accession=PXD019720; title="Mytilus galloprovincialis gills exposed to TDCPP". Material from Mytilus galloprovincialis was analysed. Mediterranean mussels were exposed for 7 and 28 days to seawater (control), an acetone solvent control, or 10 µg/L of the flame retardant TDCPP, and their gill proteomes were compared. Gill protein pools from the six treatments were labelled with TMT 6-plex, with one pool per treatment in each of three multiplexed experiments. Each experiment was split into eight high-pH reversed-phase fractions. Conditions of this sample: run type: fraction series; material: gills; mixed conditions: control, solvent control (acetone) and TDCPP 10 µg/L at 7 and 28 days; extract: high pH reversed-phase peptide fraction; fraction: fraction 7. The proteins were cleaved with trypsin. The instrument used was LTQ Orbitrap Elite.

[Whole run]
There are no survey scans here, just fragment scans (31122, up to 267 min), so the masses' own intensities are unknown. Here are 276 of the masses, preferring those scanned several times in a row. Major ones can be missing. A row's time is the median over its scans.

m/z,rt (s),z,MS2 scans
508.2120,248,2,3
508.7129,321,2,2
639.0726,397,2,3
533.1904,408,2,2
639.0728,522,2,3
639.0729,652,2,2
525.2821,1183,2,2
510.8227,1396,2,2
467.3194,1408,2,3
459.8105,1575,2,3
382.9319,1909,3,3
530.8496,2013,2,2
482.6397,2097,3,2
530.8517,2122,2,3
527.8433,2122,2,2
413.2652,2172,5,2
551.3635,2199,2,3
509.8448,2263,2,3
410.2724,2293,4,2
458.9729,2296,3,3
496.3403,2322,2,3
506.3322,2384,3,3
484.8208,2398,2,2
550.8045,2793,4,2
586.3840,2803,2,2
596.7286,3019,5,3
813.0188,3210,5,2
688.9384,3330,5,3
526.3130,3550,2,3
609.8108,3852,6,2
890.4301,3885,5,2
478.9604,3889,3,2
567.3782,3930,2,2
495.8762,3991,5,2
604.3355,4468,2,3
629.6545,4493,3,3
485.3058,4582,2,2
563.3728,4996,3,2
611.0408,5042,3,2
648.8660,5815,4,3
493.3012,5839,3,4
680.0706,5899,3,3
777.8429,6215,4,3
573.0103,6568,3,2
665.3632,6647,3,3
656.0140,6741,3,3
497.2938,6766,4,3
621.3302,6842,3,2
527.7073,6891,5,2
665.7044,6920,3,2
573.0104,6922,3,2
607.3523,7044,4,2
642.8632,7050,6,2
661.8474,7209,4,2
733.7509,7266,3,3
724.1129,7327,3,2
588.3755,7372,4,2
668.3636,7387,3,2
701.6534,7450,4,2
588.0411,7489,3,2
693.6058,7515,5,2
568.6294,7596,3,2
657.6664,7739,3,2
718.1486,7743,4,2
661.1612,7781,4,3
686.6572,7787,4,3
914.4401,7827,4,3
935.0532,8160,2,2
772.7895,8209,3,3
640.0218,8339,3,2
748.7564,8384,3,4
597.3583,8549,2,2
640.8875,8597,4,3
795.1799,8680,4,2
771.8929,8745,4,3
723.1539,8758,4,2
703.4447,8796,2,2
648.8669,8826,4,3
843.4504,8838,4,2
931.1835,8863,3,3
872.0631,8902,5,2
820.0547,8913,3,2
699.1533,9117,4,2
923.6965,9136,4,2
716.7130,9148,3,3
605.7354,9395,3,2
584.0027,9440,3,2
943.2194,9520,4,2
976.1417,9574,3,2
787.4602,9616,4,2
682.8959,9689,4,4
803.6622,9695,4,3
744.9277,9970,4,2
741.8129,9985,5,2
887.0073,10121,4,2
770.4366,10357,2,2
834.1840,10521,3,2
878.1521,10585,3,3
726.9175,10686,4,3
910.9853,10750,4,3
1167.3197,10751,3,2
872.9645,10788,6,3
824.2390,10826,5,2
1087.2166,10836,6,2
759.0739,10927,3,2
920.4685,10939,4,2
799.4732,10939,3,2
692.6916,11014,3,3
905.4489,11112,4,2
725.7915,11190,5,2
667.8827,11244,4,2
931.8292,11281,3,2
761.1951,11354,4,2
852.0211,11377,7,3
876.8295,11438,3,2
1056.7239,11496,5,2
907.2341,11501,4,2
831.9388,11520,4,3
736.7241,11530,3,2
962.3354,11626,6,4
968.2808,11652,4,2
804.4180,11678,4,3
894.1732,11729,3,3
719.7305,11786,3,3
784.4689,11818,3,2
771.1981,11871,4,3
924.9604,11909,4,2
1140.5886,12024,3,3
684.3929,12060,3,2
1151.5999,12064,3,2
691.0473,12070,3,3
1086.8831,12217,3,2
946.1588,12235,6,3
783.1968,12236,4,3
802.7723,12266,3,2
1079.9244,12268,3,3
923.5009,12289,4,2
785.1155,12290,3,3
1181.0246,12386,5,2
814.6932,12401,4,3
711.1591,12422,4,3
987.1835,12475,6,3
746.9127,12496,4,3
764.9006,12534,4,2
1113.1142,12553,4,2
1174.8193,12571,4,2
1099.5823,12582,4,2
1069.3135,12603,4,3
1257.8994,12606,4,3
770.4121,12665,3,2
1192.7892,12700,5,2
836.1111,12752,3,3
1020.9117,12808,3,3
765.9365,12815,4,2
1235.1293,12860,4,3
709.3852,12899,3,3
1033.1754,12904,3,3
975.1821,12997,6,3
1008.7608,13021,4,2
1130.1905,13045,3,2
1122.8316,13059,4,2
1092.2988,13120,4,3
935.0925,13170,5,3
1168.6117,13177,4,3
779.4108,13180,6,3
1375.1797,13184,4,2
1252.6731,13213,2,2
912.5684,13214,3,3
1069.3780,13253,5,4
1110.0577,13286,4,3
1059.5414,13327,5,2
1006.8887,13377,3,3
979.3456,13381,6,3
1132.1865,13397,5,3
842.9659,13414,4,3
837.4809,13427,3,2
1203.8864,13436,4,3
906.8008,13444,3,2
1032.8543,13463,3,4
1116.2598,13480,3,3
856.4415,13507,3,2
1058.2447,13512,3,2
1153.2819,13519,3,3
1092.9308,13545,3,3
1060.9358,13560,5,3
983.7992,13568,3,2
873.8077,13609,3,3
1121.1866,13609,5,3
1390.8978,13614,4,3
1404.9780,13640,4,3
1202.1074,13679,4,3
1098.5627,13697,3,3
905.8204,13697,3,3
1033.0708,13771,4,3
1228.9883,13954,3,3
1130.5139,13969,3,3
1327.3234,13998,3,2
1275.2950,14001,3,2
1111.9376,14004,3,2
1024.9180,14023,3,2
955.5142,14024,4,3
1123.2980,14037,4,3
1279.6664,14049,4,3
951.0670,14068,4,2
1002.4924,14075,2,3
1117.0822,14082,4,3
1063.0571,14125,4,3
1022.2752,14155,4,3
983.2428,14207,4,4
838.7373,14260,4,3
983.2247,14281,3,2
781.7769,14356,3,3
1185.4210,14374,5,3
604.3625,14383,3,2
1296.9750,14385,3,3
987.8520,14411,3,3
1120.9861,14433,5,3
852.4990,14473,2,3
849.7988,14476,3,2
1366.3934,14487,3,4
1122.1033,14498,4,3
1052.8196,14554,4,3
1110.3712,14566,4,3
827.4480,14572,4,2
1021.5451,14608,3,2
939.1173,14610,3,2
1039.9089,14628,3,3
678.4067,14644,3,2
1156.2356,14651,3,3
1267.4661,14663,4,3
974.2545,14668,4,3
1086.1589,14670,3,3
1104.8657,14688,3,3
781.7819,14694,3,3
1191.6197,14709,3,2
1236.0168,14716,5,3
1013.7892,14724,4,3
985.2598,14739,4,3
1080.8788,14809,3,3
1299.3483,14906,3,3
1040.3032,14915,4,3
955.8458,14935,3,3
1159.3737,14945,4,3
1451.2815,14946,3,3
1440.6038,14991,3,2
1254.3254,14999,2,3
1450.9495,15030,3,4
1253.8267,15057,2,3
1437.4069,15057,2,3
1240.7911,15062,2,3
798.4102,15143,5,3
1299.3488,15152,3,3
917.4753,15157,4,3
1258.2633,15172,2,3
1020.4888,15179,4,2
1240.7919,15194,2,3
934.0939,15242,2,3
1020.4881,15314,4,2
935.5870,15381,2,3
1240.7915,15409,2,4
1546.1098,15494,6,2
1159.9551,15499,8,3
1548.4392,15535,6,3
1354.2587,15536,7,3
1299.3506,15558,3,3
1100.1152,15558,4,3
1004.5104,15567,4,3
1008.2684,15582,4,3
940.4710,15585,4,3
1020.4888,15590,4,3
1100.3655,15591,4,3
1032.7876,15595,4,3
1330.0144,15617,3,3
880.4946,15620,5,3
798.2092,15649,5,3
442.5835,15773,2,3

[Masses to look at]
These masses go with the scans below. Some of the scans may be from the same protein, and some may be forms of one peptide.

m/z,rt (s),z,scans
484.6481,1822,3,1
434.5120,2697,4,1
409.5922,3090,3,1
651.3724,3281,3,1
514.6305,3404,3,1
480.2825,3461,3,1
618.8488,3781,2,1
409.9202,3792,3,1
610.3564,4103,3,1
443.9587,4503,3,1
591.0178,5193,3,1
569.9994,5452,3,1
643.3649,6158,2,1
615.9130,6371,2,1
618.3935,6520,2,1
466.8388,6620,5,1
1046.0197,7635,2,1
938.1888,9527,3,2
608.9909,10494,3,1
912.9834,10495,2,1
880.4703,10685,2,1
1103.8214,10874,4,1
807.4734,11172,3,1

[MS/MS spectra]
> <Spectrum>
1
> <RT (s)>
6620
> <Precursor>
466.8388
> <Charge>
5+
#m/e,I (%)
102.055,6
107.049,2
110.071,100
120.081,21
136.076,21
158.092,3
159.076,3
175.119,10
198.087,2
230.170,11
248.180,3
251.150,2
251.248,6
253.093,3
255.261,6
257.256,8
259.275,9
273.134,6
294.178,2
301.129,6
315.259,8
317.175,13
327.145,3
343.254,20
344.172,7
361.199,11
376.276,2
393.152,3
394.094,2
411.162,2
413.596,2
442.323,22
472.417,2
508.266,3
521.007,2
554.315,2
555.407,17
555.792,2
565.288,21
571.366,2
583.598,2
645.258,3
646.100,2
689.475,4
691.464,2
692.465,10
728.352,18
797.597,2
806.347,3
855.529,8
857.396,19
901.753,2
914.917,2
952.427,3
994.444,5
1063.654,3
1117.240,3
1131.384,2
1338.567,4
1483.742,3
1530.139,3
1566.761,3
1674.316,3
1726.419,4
Candidate sequences: {"(+229.16)-IVIHYHDASAHEYGFWR": "secure, 99%"}
Source protein: L-dopachrome isomerase (A0A451FY73)
Annotated peaks: 102.055 = immonium E | 110.071 = immonium H | 120.081 = immonium F | 136.076 = immonium Y | 158.092 = y1-17 | 159.076 = int. AS | 175.119 = y1 | 230.170 = whole tag | 251.150 = int. IH | 253.093 = int. HD | 273.134 = int. HY-28 | 301.129 = int. HY | 315.259 = a1 | 343.254 = b1 | 344.172 = y2-17 | 361.199 = y2 | 411.162 = int. HDAS | 442.323 = b2 | 508.266 = y3 | 554.315 = b7^2 | 555.407 = b3 | 565.288 = y4 | 692.465 = b4 | 728.352 = y5 | 855.529 = b5 | 857.396 = y6

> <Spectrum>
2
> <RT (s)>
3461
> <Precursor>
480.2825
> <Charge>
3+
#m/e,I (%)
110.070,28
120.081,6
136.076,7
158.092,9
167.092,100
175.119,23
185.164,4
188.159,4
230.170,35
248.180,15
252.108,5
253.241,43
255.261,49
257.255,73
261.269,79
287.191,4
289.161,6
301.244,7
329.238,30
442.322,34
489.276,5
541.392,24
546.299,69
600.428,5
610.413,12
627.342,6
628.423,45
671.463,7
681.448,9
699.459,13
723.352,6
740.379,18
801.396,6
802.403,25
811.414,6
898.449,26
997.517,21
Candidate sequences: {"(+229.16)-VIVSAH(+57.02)GNSLR": "probable, 90%"}
Source protein: phosphoglycerate mutase (2,3-diphosphoglycerate-dependent) (MGAL_10B040287, A0A8B6FA55)
Annotated peaks: 110.070 = immonium H | 158.092 = y1-17 | 175.119 = y1 | 230.170 = whole tag | 252.108 = int. H(+57.02)G | 301.244 = a1 | 329.238 = b1 | 442.322 = b2 | 489.276 = y4 | 541.392 = b3 | 546.299 = y5 | 600.428 = a4 | 610.413 = b4-18 | 628.423 = b4 | 671.463 = a5 | 681.448 = b5-18 | 699.459 = b5 | 723.352 = y6-17 | 740.379 = y6 | 811.414 = y7 | 898.449 = y8 | 997.517 = y9

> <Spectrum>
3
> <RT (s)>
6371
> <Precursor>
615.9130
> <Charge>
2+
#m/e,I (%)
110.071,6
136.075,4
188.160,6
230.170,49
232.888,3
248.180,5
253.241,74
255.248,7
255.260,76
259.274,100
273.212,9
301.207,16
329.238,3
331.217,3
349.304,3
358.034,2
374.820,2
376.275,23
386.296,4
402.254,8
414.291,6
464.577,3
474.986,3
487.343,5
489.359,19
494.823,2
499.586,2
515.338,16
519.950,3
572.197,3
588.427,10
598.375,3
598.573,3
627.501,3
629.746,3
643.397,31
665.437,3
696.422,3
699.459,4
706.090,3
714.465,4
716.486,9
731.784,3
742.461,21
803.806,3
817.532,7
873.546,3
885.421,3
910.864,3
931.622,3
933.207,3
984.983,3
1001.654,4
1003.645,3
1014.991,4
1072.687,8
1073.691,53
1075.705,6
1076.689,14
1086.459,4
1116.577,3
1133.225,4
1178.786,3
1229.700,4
Candidate sequences: {"(+229.16)-ALTQVIK(+229.16)": "probable, 85%"}
Source protein: 5-demethoxyubiquinone hydroxylase, mitochondrial (MGAL_10B078299, A0A8B6D3K2)
Annotated peaks: 230.170 = whole tag | 273.212 = a1 | 301.207 = b1 | 376.275 = y1 | 386.296 = a2 | 414.291 = b2 | 487.343 = a3 | 489.359 = y2 | 515.338 = b3 | 588.427 = y3 | 643.397 = b4 | 699.459 = y4-17 | 714.465 = a5 | 716.486 = y4 | 742.461 = b5 | 817.532 = y5

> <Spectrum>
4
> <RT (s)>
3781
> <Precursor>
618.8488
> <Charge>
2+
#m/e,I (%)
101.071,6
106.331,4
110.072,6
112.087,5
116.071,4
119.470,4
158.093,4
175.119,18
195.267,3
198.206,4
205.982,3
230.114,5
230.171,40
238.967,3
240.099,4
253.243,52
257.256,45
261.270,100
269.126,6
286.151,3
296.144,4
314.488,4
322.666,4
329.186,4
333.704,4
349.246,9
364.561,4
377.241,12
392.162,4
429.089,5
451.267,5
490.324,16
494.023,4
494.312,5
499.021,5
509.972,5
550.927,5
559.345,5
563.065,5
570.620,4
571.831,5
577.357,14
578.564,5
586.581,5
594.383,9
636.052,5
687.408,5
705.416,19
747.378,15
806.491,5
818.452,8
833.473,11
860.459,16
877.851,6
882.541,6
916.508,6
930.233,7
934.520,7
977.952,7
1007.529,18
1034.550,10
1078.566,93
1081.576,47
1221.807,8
Candidate sequences: {"(+229.16)-FISQQTQR": "secure, 99%"}
Source protein: 5'-nucleotidase domain-containing protein 1 (MGAL_10B008132, A0A8B6G0B0)
Annotated peaks: 101.071 = immonium Q | 112.087 = immonium R-17 | 158.093 = y1-17 | 175.119 = y1 | 230.171 = whole tag | 286.151 = y2-17 | 329.186 = int. ISQ | 349.246 = a1 | 377.241 = b1 | 490.324 = b2 | 559.345 = b3-18 | 577.357 = b3 | 687.408 = b4-18 | 705.416 = b4 | 747.378 = y6 | 833.473 = b5 | 860.459 = y7 | 916.508 = b6-18 | 934.520 = b6

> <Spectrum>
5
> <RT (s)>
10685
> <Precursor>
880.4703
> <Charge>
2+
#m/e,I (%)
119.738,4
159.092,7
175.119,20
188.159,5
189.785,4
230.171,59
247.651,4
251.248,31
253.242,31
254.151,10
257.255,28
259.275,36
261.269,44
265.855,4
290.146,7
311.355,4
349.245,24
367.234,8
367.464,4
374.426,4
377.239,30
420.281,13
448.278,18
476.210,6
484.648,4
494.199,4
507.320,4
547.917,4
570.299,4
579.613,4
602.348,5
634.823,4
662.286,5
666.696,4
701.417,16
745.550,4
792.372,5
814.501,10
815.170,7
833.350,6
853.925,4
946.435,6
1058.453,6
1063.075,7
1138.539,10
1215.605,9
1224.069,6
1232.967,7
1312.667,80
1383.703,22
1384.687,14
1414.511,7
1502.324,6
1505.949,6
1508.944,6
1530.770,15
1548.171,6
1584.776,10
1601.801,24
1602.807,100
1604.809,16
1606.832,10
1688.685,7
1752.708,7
Candidate sequences: {"(+229.16)-FAPGVLIGNWGEDR": "secure, 99%"}
Source protein: Uncharacterized protein (MGAL_10B021315, A0A8B6DQ74)
Annotated peaks: 159.092 = immonium W | 175.119 = y1 | 230.171 = whole tag | 254.151 = int. PGV | 290.146 = y2 | 349.245 = a1 | 367.234 = int. PGVL | 377.239 = b1 | 420.281 = a2 | 448.278 = b2 | 476.210 = y4 | 602.348 = b4 | 662.286 = y5 | 701.417 = b5 | 814.501 = b6 | 833.350 = y7 | 946.435 = y8 | 1215.605 = y11 | 1312.667 = y12 | 1383.703 = y13

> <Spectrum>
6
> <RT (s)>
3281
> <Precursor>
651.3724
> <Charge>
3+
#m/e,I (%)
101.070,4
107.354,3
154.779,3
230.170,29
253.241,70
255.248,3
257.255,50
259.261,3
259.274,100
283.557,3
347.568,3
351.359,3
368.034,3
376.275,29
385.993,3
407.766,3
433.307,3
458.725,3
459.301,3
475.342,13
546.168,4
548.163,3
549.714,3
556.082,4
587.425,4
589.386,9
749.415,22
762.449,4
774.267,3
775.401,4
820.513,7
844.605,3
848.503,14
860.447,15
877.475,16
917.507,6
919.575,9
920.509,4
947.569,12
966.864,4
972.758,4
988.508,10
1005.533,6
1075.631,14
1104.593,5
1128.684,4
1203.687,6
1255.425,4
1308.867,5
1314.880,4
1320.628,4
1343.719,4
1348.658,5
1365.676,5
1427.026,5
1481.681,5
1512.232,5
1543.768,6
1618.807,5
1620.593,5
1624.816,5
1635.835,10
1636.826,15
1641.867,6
Candidate sequences: {"(+229.16)-K(+229.16)C(+57.02)TVQQC(+57.02)NVK(+229.16)": "secure, 99%"}
Source protein: Uncharacterized protein (MGAL_10B061575, A0A8B6EA84)
Annotated peaks: 101.070 = immonium Q | 230.170 = whole tag | 376.275 = y1 | 475.342 = y2 | 587.425 = b1 | 589.386 = y3 | 749.415 = y4 | 820.513 = a3 | 848.503 = b3 | 860.447 = y5-17 | 877.475 = y5 | 919.575 = a4 | 947.569 = b4 | 988.508 = y6-17 | 1005.533 = y6 | 1075.631 = b5 | 1104.593 = y7 | 1203.687 = b6 | 1348.658 = y9-17 | 1365.676 = y9

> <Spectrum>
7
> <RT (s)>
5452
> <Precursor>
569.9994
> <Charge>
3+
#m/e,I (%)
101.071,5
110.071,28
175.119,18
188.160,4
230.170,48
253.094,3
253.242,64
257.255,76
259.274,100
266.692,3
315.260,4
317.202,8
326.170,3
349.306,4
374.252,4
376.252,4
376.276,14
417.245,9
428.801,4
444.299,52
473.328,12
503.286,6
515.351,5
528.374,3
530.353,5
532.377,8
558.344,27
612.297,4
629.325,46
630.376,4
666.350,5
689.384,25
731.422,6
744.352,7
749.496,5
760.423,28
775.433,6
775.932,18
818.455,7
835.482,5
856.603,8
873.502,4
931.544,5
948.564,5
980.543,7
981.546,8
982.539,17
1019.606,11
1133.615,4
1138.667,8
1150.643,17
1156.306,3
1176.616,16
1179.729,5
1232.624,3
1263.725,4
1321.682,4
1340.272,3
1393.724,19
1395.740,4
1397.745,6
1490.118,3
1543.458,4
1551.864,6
Candidate sequences: {"(+229.16)-SQIMALSTDK(+229.16)R": "secure, 99%"}
Source protein: BSD domain-containing protein (MGAL_10B012331, A0A8B6DC02)
Annotated peaks: 101.071 = immonium Q | 175.119 = y1 | 230.170 = whole tag | 266.692 = y2^2 | 317.202 = b1 | 515.351 = y2-17 | 530.353 = a3 | 532.377 = y2 | 558.344 = b3 | 630.376 = y3-17 | 689.384 = b4 | 731.422 = y4-17 | 760.423 = b5 | 818.455 = y5-17 | 835.482 = y5 | 873.502 = b6 | 931.544 = y6-17 | 948.564 = y6 | 1019.606 = y7 | 1133.615 = y8-17 | 1150.643 = y8 | 1176.616 = b9 | 1263.725 = y9

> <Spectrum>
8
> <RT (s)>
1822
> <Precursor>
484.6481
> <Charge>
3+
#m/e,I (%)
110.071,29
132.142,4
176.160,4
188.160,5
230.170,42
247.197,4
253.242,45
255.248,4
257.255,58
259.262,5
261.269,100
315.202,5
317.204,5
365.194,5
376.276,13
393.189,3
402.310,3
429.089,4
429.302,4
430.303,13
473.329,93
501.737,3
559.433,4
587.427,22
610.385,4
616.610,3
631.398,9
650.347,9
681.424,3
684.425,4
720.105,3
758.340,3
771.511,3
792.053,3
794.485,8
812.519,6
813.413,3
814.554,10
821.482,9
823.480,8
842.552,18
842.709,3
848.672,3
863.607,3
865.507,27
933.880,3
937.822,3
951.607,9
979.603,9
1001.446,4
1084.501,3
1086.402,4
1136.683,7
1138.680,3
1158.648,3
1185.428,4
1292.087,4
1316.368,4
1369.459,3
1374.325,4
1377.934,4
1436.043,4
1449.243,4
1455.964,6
Candidate sequences: {"(+229.16)-K(+229.16)PSAHPK(+229.16)": "secure, 99%"}
Source protein: Histone H1/5 (MGAL_10B020906, A0A8B6HL96)
Annotated peaks: 110.071 = immonium H | 230.170 = whole tag | 376.276 = y1 | 393.189 = int. PSAH | 473.329 = y2 | 559.433 = a1 | 587.427 = b1 | 610.385 = y3 | 681.424 = y4 | 771.511 = b3 | 814.554 = a4 | 842.552 = b4 | 865.507 = y6 | 951.607 = a5 | 979.603 = b5

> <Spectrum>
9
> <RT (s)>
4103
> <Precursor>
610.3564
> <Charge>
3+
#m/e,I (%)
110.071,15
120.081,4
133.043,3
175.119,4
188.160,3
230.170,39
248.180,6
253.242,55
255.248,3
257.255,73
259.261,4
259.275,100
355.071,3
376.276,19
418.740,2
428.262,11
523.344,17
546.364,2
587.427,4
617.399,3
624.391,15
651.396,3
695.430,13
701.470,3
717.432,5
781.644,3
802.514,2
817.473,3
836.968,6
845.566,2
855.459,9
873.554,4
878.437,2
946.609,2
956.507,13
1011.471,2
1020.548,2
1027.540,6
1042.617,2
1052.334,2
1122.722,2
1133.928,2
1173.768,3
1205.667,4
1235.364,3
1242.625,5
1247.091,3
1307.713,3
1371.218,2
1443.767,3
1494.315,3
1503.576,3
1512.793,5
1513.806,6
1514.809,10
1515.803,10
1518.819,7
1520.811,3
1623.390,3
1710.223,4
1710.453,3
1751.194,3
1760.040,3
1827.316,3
Candidate sequences: {"(+229.16)-K(+229.16)NTATC(+57.02)ATFK(+229.16)": "secure, 99%"}
Source protein: Uncharacterized protein (MGAL_10B061575, A0A8B6EA84)
Annotated peaks: 120.081 = immonium F | 133.043 = immonium C(cam) | 230.170 = whole tag | 376.276 = y1 | 523.344 = y2 | 587.427 = b1 | 624.391 = y3 | 695.430 = y4 | 701.470 = b2 | 802.514 = b3 | 845.566 = a4 | 855.459 = y5 | 873.554 = b4 | 956.507 = y6 | 1027.540 = y7 | 1205.667 = b7 | 1242.625 = y9

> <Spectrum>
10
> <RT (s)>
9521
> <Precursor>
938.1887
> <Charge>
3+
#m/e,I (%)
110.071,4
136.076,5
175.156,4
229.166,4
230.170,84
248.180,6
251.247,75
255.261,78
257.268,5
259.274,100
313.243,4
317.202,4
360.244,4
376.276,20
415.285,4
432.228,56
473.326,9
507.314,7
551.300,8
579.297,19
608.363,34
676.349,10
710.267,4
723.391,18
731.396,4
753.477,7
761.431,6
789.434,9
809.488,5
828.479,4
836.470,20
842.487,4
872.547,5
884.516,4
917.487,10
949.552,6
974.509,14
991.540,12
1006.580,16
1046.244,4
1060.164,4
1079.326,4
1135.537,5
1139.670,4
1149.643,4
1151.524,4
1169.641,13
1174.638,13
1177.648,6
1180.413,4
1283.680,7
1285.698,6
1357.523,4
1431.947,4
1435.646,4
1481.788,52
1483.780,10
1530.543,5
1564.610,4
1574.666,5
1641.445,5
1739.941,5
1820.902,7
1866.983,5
Candidate sequences: {"(+229.16)-SDFPLQGK(+229.16)PTNYGLLDTMK(+229.16)": "secure, 99%"}
Source protein: Uncharacterized protein (MGAL_10B021315, A0A8B6DQ74)
Annotated peaks: 136.076 = immonium Y | 230.170 = whole tag | 317.202 = b1 | 376.276 = y1 | 432.228 = b2 | 507.314 = y2 | 551.300 = a3 | 579.297 = b3 | 608.363 = y3 | 676.349 = b4 | 723.391 = y4 | 753.477 = int. PLQGK(+229.16) | 789.434 = b5 | 836.470 = y5 | 917.487 = b6 | 949.552 = y6 | 974.509 = b7 | 1006.580 = y7 | 1169.641 = y8 | 1283.680 = y9 | 1481.788 = y11

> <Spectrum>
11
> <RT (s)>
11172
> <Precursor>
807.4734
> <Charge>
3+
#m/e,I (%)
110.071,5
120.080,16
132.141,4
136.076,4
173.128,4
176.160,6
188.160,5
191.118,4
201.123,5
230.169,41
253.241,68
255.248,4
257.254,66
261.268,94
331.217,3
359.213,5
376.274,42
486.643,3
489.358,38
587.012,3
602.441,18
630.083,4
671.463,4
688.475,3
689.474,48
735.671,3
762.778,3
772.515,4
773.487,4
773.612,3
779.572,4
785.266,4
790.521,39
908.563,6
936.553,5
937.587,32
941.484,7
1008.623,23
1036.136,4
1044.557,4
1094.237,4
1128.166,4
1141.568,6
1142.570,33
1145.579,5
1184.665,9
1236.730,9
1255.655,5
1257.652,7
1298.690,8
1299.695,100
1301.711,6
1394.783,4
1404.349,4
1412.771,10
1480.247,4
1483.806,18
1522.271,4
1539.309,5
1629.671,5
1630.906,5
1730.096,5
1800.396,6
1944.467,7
Candidate sequences: {"(+229.16)-EK(+229.16)GYTFDIAFTSLLK(+229.16)": "secure, 99%"}
Source protein: phosphoglycerate mutase (2,3-diphosphoglycerate-dependent) (MGAL_10B040287, A0A8B6FA55)
Annotated peaks: 120.080 = immonium F | 136.076 = immonium Y | 173.128 = int. SL-28 | 201.123 = int. SL | 230.169 = whole tag | 331.217 = a1 | 359.213 = b1 | 376.274 = y1 | 489.358 = y2 | 602.441 = y3 | 671.463 = y4-18 | 688.475 = a2 | 689.474 = y4 | 772.515 = y5-18 | 773.487 = b3 | 790.521 = y5 | 908.563 = a4 | 936.553 = b4 | 937.587 = y6 | 1008.623 = y7 | 1184.665 = b6 | 1236.730 = y9 | 1299.695 = b7 | 1394.783 = b8-18 | 1412.771 = b8 | 1483.806 = b9

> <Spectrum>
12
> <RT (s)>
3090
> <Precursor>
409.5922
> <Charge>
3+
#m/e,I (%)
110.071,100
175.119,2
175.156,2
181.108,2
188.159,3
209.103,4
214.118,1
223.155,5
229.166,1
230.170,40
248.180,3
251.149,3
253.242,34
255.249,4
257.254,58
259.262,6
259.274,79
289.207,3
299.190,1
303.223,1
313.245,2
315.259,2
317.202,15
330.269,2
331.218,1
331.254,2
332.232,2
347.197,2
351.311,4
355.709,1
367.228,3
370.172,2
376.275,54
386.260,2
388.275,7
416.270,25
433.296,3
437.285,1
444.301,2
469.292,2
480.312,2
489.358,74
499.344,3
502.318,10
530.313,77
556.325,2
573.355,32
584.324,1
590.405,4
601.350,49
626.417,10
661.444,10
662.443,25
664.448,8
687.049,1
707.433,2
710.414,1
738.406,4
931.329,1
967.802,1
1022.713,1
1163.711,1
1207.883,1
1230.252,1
Candidate sequences: {"(+229.16)-SVNAHLK(+229.16)": "secure, 98%"}
Source protein: Histone H1/5 (MGAL_10B020906, A0A8B6HL96)
Annotated peaks: 110.071 = immonium H | 181.108 = int. AH-28 | 209.103 = int. AH | 214.118 = int. VN | 223.155 = int. HL-28 | 230.170 = whole tag | 251.149 = int. HL | 289.207 = a1 | 317.202 = b1 | 376.275 = y1 | 388.275 = a2 | 416.270 = b2 | 489.358 = y2 | 502.318 = a3 | 530.313 = b3 | 573.355 = a4 | 584.324 = b4-17 | 601.350 = b4 | 626.417 = y3 | 710.414 = a5 | 738.406 = b5

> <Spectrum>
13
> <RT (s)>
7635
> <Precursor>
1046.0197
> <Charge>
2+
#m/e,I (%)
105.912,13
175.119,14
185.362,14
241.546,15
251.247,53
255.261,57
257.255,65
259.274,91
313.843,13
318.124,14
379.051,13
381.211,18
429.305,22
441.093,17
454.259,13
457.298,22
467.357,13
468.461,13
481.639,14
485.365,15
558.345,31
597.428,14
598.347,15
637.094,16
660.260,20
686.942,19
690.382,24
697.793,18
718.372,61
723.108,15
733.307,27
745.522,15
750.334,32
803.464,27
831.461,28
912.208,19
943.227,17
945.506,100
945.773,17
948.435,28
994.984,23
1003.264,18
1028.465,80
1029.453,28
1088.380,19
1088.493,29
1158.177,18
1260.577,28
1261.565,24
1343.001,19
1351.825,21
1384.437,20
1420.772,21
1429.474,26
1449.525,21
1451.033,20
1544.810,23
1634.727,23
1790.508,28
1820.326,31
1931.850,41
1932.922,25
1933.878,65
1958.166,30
Candidate sequences: {"(+229.16)-GGLTC(+57.02)LNTPPTGPGFGC(+57.02)R": "probable, 90%"}
Source protein: NADH dehydrogenase (Ubiquinone) flavoprotein 2 (MGAL_10B070252, A0A8B6BNZ8)
Annotated peaks: 175.119 = y1 | 318.124 = y2-17 | 429.305 = a3 | 457.298 = b3 | 558.345 = b4 | 690.382 = a5 | 718.372 = b5 | 733.307 = y7-17 | 750.334 = y7 | 803.464 = a6 | 831.461 = b6 | 945.506 = b7 | 948.435 = y9 | 1028.465 = y10-17 | 1260.577 = y12 | 1634.727 = y15

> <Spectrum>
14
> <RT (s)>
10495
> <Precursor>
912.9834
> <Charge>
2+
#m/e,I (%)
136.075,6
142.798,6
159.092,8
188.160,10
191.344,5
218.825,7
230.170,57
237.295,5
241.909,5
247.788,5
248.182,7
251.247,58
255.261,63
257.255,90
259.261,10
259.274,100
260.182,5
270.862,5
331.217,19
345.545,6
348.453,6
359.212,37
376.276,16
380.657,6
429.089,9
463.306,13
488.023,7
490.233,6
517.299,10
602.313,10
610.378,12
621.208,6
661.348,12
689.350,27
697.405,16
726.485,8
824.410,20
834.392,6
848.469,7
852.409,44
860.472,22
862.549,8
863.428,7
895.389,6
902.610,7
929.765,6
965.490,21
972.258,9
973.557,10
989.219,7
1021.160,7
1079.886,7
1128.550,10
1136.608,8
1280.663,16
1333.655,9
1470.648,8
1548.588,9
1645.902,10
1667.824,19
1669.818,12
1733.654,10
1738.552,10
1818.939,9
Candidate sequences: {"(+229.16)-EWGSYLYSFSK(+229.16)": "secure, 99%"}
Source protein: BSD domain-containing protein (MGAL_10B012331, A0A8B6DC02)
Annotated peaks: 136.075 = immonium Y | 159.092 = immonium W | 230.170 = whole tag | 331.217 = a1 | 359.212 = b1 | 376.276 = y1 | 463.306 = y2 | 517.299 = a2 | 602.313 = b3 | 610.378 = y3 | 661.348 = a4 | 689.350 = b4 | 697.405 = y4 | 824.410 = a5 | 834.392 = b5-18 | 852.409 = b5 | 860.472 = y5 | 965.490 = b6 | 973.557 = y6 | 1128.550 = b7 | 1136.608 = y7 | 1280.663 = y9

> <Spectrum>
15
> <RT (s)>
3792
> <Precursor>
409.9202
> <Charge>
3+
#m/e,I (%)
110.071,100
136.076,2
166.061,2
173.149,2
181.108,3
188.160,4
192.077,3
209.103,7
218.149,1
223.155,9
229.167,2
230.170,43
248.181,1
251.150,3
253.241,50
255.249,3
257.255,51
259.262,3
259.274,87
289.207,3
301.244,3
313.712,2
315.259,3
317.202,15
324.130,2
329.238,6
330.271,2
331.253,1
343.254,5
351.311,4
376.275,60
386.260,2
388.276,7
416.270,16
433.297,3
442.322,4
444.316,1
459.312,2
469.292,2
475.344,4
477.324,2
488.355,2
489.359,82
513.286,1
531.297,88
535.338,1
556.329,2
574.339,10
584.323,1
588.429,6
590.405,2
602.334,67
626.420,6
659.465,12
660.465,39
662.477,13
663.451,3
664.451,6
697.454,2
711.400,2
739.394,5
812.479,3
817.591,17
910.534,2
Compared with scan 12, the neutral mass is about 0.98 Da heavier. Recurring here: that scan's b1, b2, y1, y2 and y3. Moved by the same mass: scan 12's b3 to 531.297, b4 to 602.334, b5 to 739.394.
Candidate sequences: {"(+229.16)-SVN(+0.98)AHLK(+229.16)": "secure, 99%"}
Source protein: Histone H1/5 (MGAL_10B020906, A0A8B6HL96)
Annotated peaks: 110.071 = immonium H | 181.108 = int. AH-28 | 209.103 = int. AH | 223.155 = int. HL-28 | 230.170 = whole tag | 251.150 = int. HL | 289.207 = a1 | 313.712 = y3^2 | 317.202 = b1 | 324.130 = int. N(+0.98)AH | 376.275 = y1 | 388.276 = a2 | 416.270 = b2 | 489.359 = y2 | 513.286 = b3-18 | 531.297 = b3 | 574.339 = a4 | 584.323 = b4-18 | 602.334 = b4 | 626.420 = y3 | 697.454 = y4 | 711.400 = a5 | 739.394 = b5 | 812.479 = y5

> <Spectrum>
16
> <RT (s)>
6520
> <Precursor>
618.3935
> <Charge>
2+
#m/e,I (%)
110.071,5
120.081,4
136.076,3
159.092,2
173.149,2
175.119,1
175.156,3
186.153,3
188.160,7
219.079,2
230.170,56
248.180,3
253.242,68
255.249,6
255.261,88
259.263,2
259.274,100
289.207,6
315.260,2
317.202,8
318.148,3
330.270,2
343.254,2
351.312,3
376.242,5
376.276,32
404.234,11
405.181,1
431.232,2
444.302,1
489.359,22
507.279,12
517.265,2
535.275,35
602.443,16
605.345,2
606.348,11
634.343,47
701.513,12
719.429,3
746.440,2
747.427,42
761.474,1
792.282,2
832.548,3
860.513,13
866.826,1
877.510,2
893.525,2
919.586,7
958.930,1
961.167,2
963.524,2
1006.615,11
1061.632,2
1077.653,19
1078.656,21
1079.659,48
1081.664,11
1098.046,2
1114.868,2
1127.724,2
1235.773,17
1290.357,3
Candidate sequences: {"(+229.16)-SSMVIIK(+229.16)": "secure, 99%"}
Source protein: Uncharacterized protein (MGAL_10B061575, A0A8B6EA84)
Annotated peaks: 230.170 = whole tag | 289.207 = a1 | 317.202 = b1 | 318.148 = int. SMV | 376.242 = a2 | 376.276 = y1 | 404.234 = b2 | 431.232 = int. SMVI | 489.359 = y2 | 507.279 = a3 | 517.265 = b3-18 | 535.275 = b3 | 602.443 = y3 | 606.348 = a4 | 634.343 = b4 | 701.513 = y4 | 719.429 = a5 | 747.427 = b5 | 832.548 = y5 | 860.513 = b6 | 919.586 = y6 | 1235.773 = parent

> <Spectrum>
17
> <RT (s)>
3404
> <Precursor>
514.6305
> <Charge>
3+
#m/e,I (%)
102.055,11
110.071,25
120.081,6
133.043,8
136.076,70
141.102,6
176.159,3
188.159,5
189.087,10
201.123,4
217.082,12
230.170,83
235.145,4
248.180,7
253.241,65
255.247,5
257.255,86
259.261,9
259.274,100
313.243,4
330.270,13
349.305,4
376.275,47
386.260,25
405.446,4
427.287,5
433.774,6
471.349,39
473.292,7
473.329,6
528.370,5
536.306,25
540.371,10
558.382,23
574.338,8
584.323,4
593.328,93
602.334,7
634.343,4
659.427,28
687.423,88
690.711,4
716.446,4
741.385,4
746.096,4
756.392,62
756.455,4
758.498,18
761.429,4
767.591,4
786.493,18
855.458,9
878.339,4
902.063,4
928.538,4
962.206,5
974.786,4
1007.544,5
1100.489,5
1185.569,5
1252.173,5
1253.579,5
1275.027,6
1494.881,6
Candidate sequences: {"LK(+229.16)SEVYGC(+57.02)K(+229.16)": "secure, 99%"}
Source protein: Uncharacterized protein (MGAL_10B061575, A0A8B6EA84)
Annotated peaks: 102.055 = immonium E | 133.043 = immonium C(cam) | 136.076 = immonium Y | 189.087 = int. SE-28 | 217.082 = int. SE | 230.170 = whole tag | 376.275 = y1 | 471.349 = b2 | 536.306 = y2 | 540.371 = b3-18 | 558.382 = b3 | 574.338 = int. K(+229.16)SE | 593.328 = y3 | 659.427 = a4 | 687.423 = b4 | 756.392 = y4 | 758.498 = a5 | 786.493 = b5 | 855.458 = y5

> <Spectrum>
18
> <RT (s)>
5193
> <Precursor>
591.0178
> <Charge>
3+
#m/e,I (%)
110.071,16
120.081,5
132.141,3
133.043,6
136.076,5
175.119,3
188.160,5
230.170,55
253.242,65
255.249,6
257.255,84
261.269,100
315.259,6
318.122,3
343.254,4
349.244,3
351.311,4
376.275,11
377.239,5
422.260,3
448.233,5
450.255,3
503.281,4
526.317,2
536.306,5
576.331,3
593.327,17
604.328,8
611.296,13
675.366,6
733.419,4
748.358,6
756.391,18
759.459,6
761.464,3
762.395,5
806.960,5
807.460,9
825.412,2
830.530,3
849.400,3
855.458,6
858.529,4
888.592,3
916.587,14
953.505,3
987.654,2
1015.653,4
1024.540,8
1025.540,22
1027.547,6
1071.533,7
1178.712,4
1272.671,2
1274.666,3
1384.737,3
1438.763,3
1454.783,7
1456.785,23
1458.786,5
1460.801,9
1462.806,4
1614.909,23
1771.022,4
Against scan 17, the neutral mass is about 229.16 Da heavier. Shared peaks include that scan's y1, y2, y3, y4 and y5. Moved by the same mass: that scan's b4 to 916.587, b5 to 1015.653.
Candidate sequences: {"(+229.16)-LK(+229.16)SEVYGC(+57.02)K(+229.16)": "probable, 90%"}
Source protein: Uncharacterized protein (MGAL_10B061575, A0A8B6EA84)
Annotated peaks: 133.043 = immonium C(cam) | 136.076 = immonium Y | 230.170 = whole tag | 315.259 = a1 | 343.254 = b1 | 376.275 = y1 | 536.306 = y2 | 593.327 = y3 | 756.391 = y4 | 855.458 = y5 | 888.592 = a4 | 916.587 = b4 | 987.654 = a5 | 1015.653 = b5 | 1071.533 = y7 | 1178.712 = b6

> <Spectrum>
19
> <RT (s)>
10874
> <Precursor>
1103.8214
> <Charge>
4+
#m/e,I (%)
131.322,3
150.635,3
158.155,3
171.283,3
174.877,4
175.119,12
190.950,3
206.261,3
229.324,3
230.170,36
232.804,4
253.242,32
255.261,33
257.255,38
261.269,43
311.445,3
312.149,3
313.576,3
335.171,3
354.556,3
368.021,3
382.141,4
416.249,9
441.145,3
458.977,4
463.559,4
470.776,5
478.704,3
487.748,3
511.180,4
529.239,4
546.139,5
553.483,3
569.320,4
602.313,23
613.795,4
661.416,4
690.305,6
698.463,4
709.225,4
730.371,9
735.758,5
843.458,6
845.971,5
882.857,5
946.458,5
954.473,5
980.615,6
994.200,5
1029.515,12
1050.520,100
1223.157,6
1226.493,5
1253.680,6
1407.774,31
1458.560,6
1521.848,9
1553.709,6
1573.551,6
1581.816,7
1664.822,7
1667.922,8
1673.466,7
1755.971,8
Candidate sequences: {"(+229.16)-WADQIADETK(+229.16)GDYLSTYQNSFIK(+229.16)PSGEAFTSVR": "probable, 90%"}
Source protein: Uncharacterized protein (MGAL_10B021315, A0A8B6DQ74)
Annotated peaks: 175.119 = y1 | 230.170 = whole tag | 416.249 = b1 | 602.313 = b3 | 730.371 = b4 | 843.458 = b5 | 1029.515 = b7 | 1050.520 = y10 | 1407.774 = y11 | 1667.922 = y13

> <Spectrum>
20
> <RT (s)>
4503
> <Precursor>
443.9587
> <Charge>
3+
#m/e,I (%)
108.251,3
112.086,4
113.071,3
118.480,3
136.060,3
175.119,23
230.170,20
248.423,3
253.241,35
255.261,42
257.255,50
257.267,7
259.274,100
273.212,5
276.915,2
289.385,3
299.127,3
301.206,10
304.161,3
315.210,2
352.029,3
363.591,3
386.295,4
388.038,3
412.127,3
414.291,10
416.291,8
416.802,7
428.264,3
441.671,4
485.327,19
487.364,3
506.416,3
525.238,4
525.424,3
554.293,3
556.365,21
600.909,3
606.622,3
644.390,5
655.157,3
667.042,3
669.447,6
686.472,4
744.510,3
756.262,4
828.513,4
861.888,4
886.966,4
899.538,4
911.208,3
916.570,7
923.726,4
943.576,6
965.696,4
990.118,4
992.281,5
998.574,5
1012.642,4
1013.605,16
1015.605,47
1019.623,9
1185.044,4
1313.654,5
Candidate sequences: {"(+229.16)-AIAALK(+229.16)ER": "secure, 99%"}
Source protein: Histone H1/5 (MGAL_10B020906, A0A8B6HL96)
Annotated peaks: 112.086 = immonium R-17 | 175.119 = y1 | 230.170 = whole tag | 273.212 = a1 | 301.206 = b1 | 304.161 = y2 | 386.295 = a2 | 414.291 = b2 | 485.327 = b3 | 556.365 = b4 | 644.390 = y3-17 | 669.447 = b5 | 828.513 = y5-17 | 916.570 = y6 | 1012.642 = y7-17

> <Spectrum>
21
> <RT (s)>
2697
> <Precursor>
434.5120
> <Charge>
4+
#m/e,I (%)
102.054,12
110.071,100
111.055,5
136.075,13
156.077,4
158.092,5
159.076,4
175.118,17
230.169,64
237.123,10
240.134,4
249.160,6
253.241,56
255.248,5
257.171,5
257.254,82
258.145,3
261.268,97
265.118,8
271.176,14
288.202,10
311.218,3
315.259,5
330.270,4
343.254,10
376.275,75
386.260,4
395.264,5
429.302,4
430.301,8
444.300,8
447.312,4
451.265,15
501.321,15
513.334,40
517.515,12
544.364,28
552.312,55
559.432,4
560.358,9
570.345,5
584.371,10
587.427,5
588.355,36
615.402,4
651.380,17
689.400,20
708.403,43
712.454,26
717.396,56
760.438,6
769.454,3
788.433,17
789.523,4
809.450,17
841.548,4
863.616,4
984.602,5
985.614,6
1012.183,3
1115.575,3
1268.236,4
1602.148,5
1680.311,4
Candidate sequences: {"(+229.16)-K(+229.16)TTHTGVTYIR": "secure, 99%"}
Source protein: Short-chain collagen C4-like (MGAL_10B066471, A0A8B6GUH0)
Annotated peaks: 110.071 = immonium H | 136.075 = immonium Y | 158.092 = y1-17 | 175.118 = y1 | 230.169 = whole tag | 240.134 = int. TGV-18 | 258.145 = int. TGV | 271.176 = y2-17 | 288.202 = y2 | 386.260 = b3-18^2 | 395.264 = b3^2 | 451.265 = y3 | 552.312 = y4 | 559.432 = a1 | 587.427 = b1 | 651.380 = y5 | 708.403 = y6 | 789.523 = b3 | 809.450 = y7
Looks chimeric with: (+229.16)-LTGSEAHK(+229.16) [z=3] - 376.275 = y1 | 444.300 = b2 | 501.321 = b3 | 513.334 = y2 | 584.371 = y3 | 588.355 = b4 | 717.396 = b5 | 788.433 = b6

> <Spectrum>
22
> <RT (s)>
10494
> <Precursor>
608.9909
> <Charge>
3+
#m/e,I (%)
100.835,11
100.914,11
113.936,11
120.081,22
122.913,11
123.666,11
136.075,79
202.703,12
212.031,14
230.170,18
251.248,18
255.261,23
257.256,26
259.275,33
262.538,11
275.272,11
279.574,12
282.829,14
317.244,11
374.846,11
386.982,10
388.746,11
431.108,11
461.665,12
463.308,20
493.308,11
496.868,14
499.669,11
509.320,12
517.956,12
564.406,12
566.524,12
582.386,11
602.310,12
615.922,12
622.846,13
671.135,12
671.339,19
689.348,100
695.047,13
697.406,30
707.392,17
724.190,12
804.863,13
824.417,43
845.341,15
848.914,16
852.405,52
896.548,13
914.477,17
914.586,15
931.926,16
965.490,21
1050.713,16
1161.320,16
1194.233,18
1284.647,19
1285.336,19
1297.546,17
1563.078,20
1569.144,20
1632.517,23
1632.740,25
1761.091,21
Same neutral mass as scan 14, in a different charge state and at about the same time. The peaks in common include that scan's b3, b4, b5, b6, y2 and y4.
Candidate sequences: {"(+229.16)-EWGSYLYSFSK(+229.16)": "secure, 99%"}
Source protein: BSD domain-containing protein (MGAL_10B012331, A0A8B6DC02)
Annotated peaks: 120.081 = immonium F | 136.075 = immonium Y | 230.170 = whole tag | 463.308 = y2 | 602.310 = b3 | 671.339 = b4-18 | 689.348 = b4 | 697.406 = y4 | 824.417 = a5 | 852.405 = b5 | 965.490 = b6

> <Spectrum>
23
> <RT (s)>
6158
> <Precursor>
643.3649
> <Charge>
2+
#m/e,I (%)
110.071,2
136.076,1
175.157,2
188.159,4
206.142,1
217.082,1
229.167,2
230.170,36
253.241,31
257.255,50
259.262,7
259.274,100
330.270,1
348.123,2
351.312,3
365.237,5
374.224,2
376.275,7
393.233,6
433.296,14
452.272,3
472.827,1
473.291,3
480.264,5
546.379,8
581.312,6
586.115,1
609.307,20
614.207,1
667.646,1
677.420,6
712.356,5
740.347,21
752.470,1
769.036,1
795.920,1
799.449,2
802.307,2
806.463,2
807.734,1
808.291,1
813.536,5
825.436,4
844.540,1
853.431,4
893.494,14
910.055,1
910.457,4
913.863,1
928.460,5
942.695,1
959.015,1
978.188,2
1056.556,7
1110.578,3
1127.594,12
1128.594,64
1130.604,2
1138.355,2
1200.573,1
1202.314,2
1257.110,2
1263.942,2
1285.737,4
Candidate sequences: {"(+229.16)-YSEMIGK(+229.16)": "secure, 99%"}
Source protein: Histone H1/5 (MGAL_10B020906, A0A8B6HL96)
Annotated peaks: 136.076 = immonium Y | 230.170 = whole tag | 348.123 = int. SEM | 365.237 = a1 | 376.275 = y1 | 393.233 = b1 | 433.296 = y2 | 452.272 = a2 | 480.264 = b2 | 546.379 = y3 | 581.312 = a3 | 609.307 = b3 | 677.420 = y4 | 712.356 = a4 | 740.347 = b4 | 806.463 = y5 | 825.436 = a5 | 853.431 = b5 | 893.494 = y6 | 910.457 = b6

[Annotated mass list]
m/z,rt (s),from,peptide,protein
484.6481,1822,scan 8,(+229.16)-K(+229.16)PSAHPK(+229.16),Histone H1/5 (A0A8B6HL96)
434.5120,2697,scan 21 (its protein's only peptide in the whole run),(+229.16)-K(+229.16)TTHTGVTYIR,Short-chain collagen C4-like (A0A8B6GUH0) (rests on one peptide)
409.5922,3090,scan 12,(+229.16)-SVNAHLK(+229.16),Histone H1/5 (A0A8B6HL96)
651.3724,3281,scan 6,(+229.16)-K(+229.16)C(+57.02)TVQQC(+57.02)NVK(+229.16),Uncharacterized protein (A0A8B6EA84)
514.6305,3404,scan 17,LK(+229.16)SEVYGC(+57.02)K(+229.16),Uncharacterized protein (A0A8B6EA84)
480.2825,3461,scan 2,(+229.16)-VIVSAH(+57.02)GNSLR,"phosphoglycerate mutase (2,3-diphosphoglycerate-dependent) (A0A8B6FA55)"
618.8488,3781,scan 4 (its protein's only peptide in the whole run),(+229.16)-FISQQTQR,5'-nucleotidase domain-containing protein 1 (A0A8B6G0B0) (rests on one peptide)
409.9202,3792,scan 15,(+229.16)-SVN(+0.98)AHLK(+229.16),Histone H1/5 (A0A8B6HL96)
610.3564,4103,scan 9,(+229.16)-K(+229.16)NTATC(+57.02)ATFK(+229.16),Uncharacterized protein (A0A8B6EA84)
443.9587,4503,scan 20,(+229.16)-AIAALK(+229.16)ER,Histone H1/5 (A0A8B6HL96)
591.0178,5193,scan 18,(+229.16)-LK(+229.16)SEVYGC(+57.02)K(+229.16),Uncharacterized protein (A0A8B6EA84)
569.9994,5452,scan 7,(+229.16)-SQIMALSTDK(+229.16)R,BSD domain-containing protein (A0A8B6DC02)
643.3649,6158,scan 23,(+229.16)-YSEMIGK(+229.16),Histone H1/5 (A0A8B6HL96)
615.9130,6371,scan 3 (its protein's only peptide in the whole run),(+229.16)-ALTQVIK(+229.16),"5-demethoxyubiquinone hydroxylase, mitochondrial (A0A8B6D3K2) (rests on one peptide)"
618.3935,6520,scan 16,(+229.16)-SSMVIIK(+229.16),Uncharacterized protein (A0A8B6EA84)
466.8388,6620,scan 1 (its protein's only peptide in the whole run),(+229.16)-IVIHYHDASAHEYGFWR,L-dopachrome isomerase (A0A451FY73) (rests on one peptide)
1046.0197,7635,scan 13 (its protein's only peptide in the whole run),(+229.16)-GGLTC(+57.02)LNTPPTGPGFGC(+57.02)R,NADH dehydrogenase (Ubiquinone) flavoprotein 2 (A0A8B6BNZ8) (rests on one peptide)
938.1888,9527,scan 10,(+229.16)-SDFPLQGK(+229.16)PTNYGLLDTMK(+229.16),Uncharacterized protein (A0A8B6DQ74)
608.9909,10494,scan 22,(+229.16)-EWGSYLYSFSK(+229.16),BSD domain-containing protein (A0A8B6DC02)
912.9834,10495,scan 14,(+229.16)-EWGSYLYSFSK(+229.16),BSD domain-containing protein (A0A8B6DC02)
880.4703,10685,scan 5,(+229.16)-FAPGVLIGNWGEDR,Uncharacterized protein (A0A8B6DQ74)
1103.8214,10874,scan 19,(+229.16)-WADQIADETK(+229.16)GDYLSTYQNSFIK(+229.16)PSGEAFTSVR,Uncharacterized protein (A0A8B6DQ74)
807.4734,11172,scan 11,(+229.16)-EK(+229.16)GYTFDIAFTSLLK(+229.16),"phosphoglycerate mutase (2,3-diphosphoglycerate-dependent) (A0A8B6FA55)"

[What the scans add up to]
- Scans 2 and 11: 2 peptides of phosphoglycerate mutase (2,3-diphosphoglycerate-dependent) (MGAL_10B040287, A0A8B6FA55). These scans cover residues 47-61 and 179-189 of its 251 residues.
- Scans 5, 10 and 19: 3 peptides of Uncharacterized protein (MGAL_10B021315, A0A8B6DQ74). These scans cover residues 20-33, 126-144 and 147-179 of its 222 residues.
- Scans 6, 9, 16, 17 and 18: 4 peptides of Uncharacterized protein (MGAL_10B061575, A0A8B6EA84). These scans cover residues 83-92, 108-114, 217-225 and 242-251 of its 314 residues.
- Scans 7, 14 and 22: 2 peptides of BSD domain-containing protein (MGAL_10B012331, A0A8B6DC02). These scans cover residues 89-99 and 161-171 of its 499 residues.
- Scans 8, 12, 15, 20 and 23: 4 peptides of Histone H1/5 (MGAL_10B020906, A0A8B6HL96). These scans cover residues 26-47 and 71-77 of its 192 residues.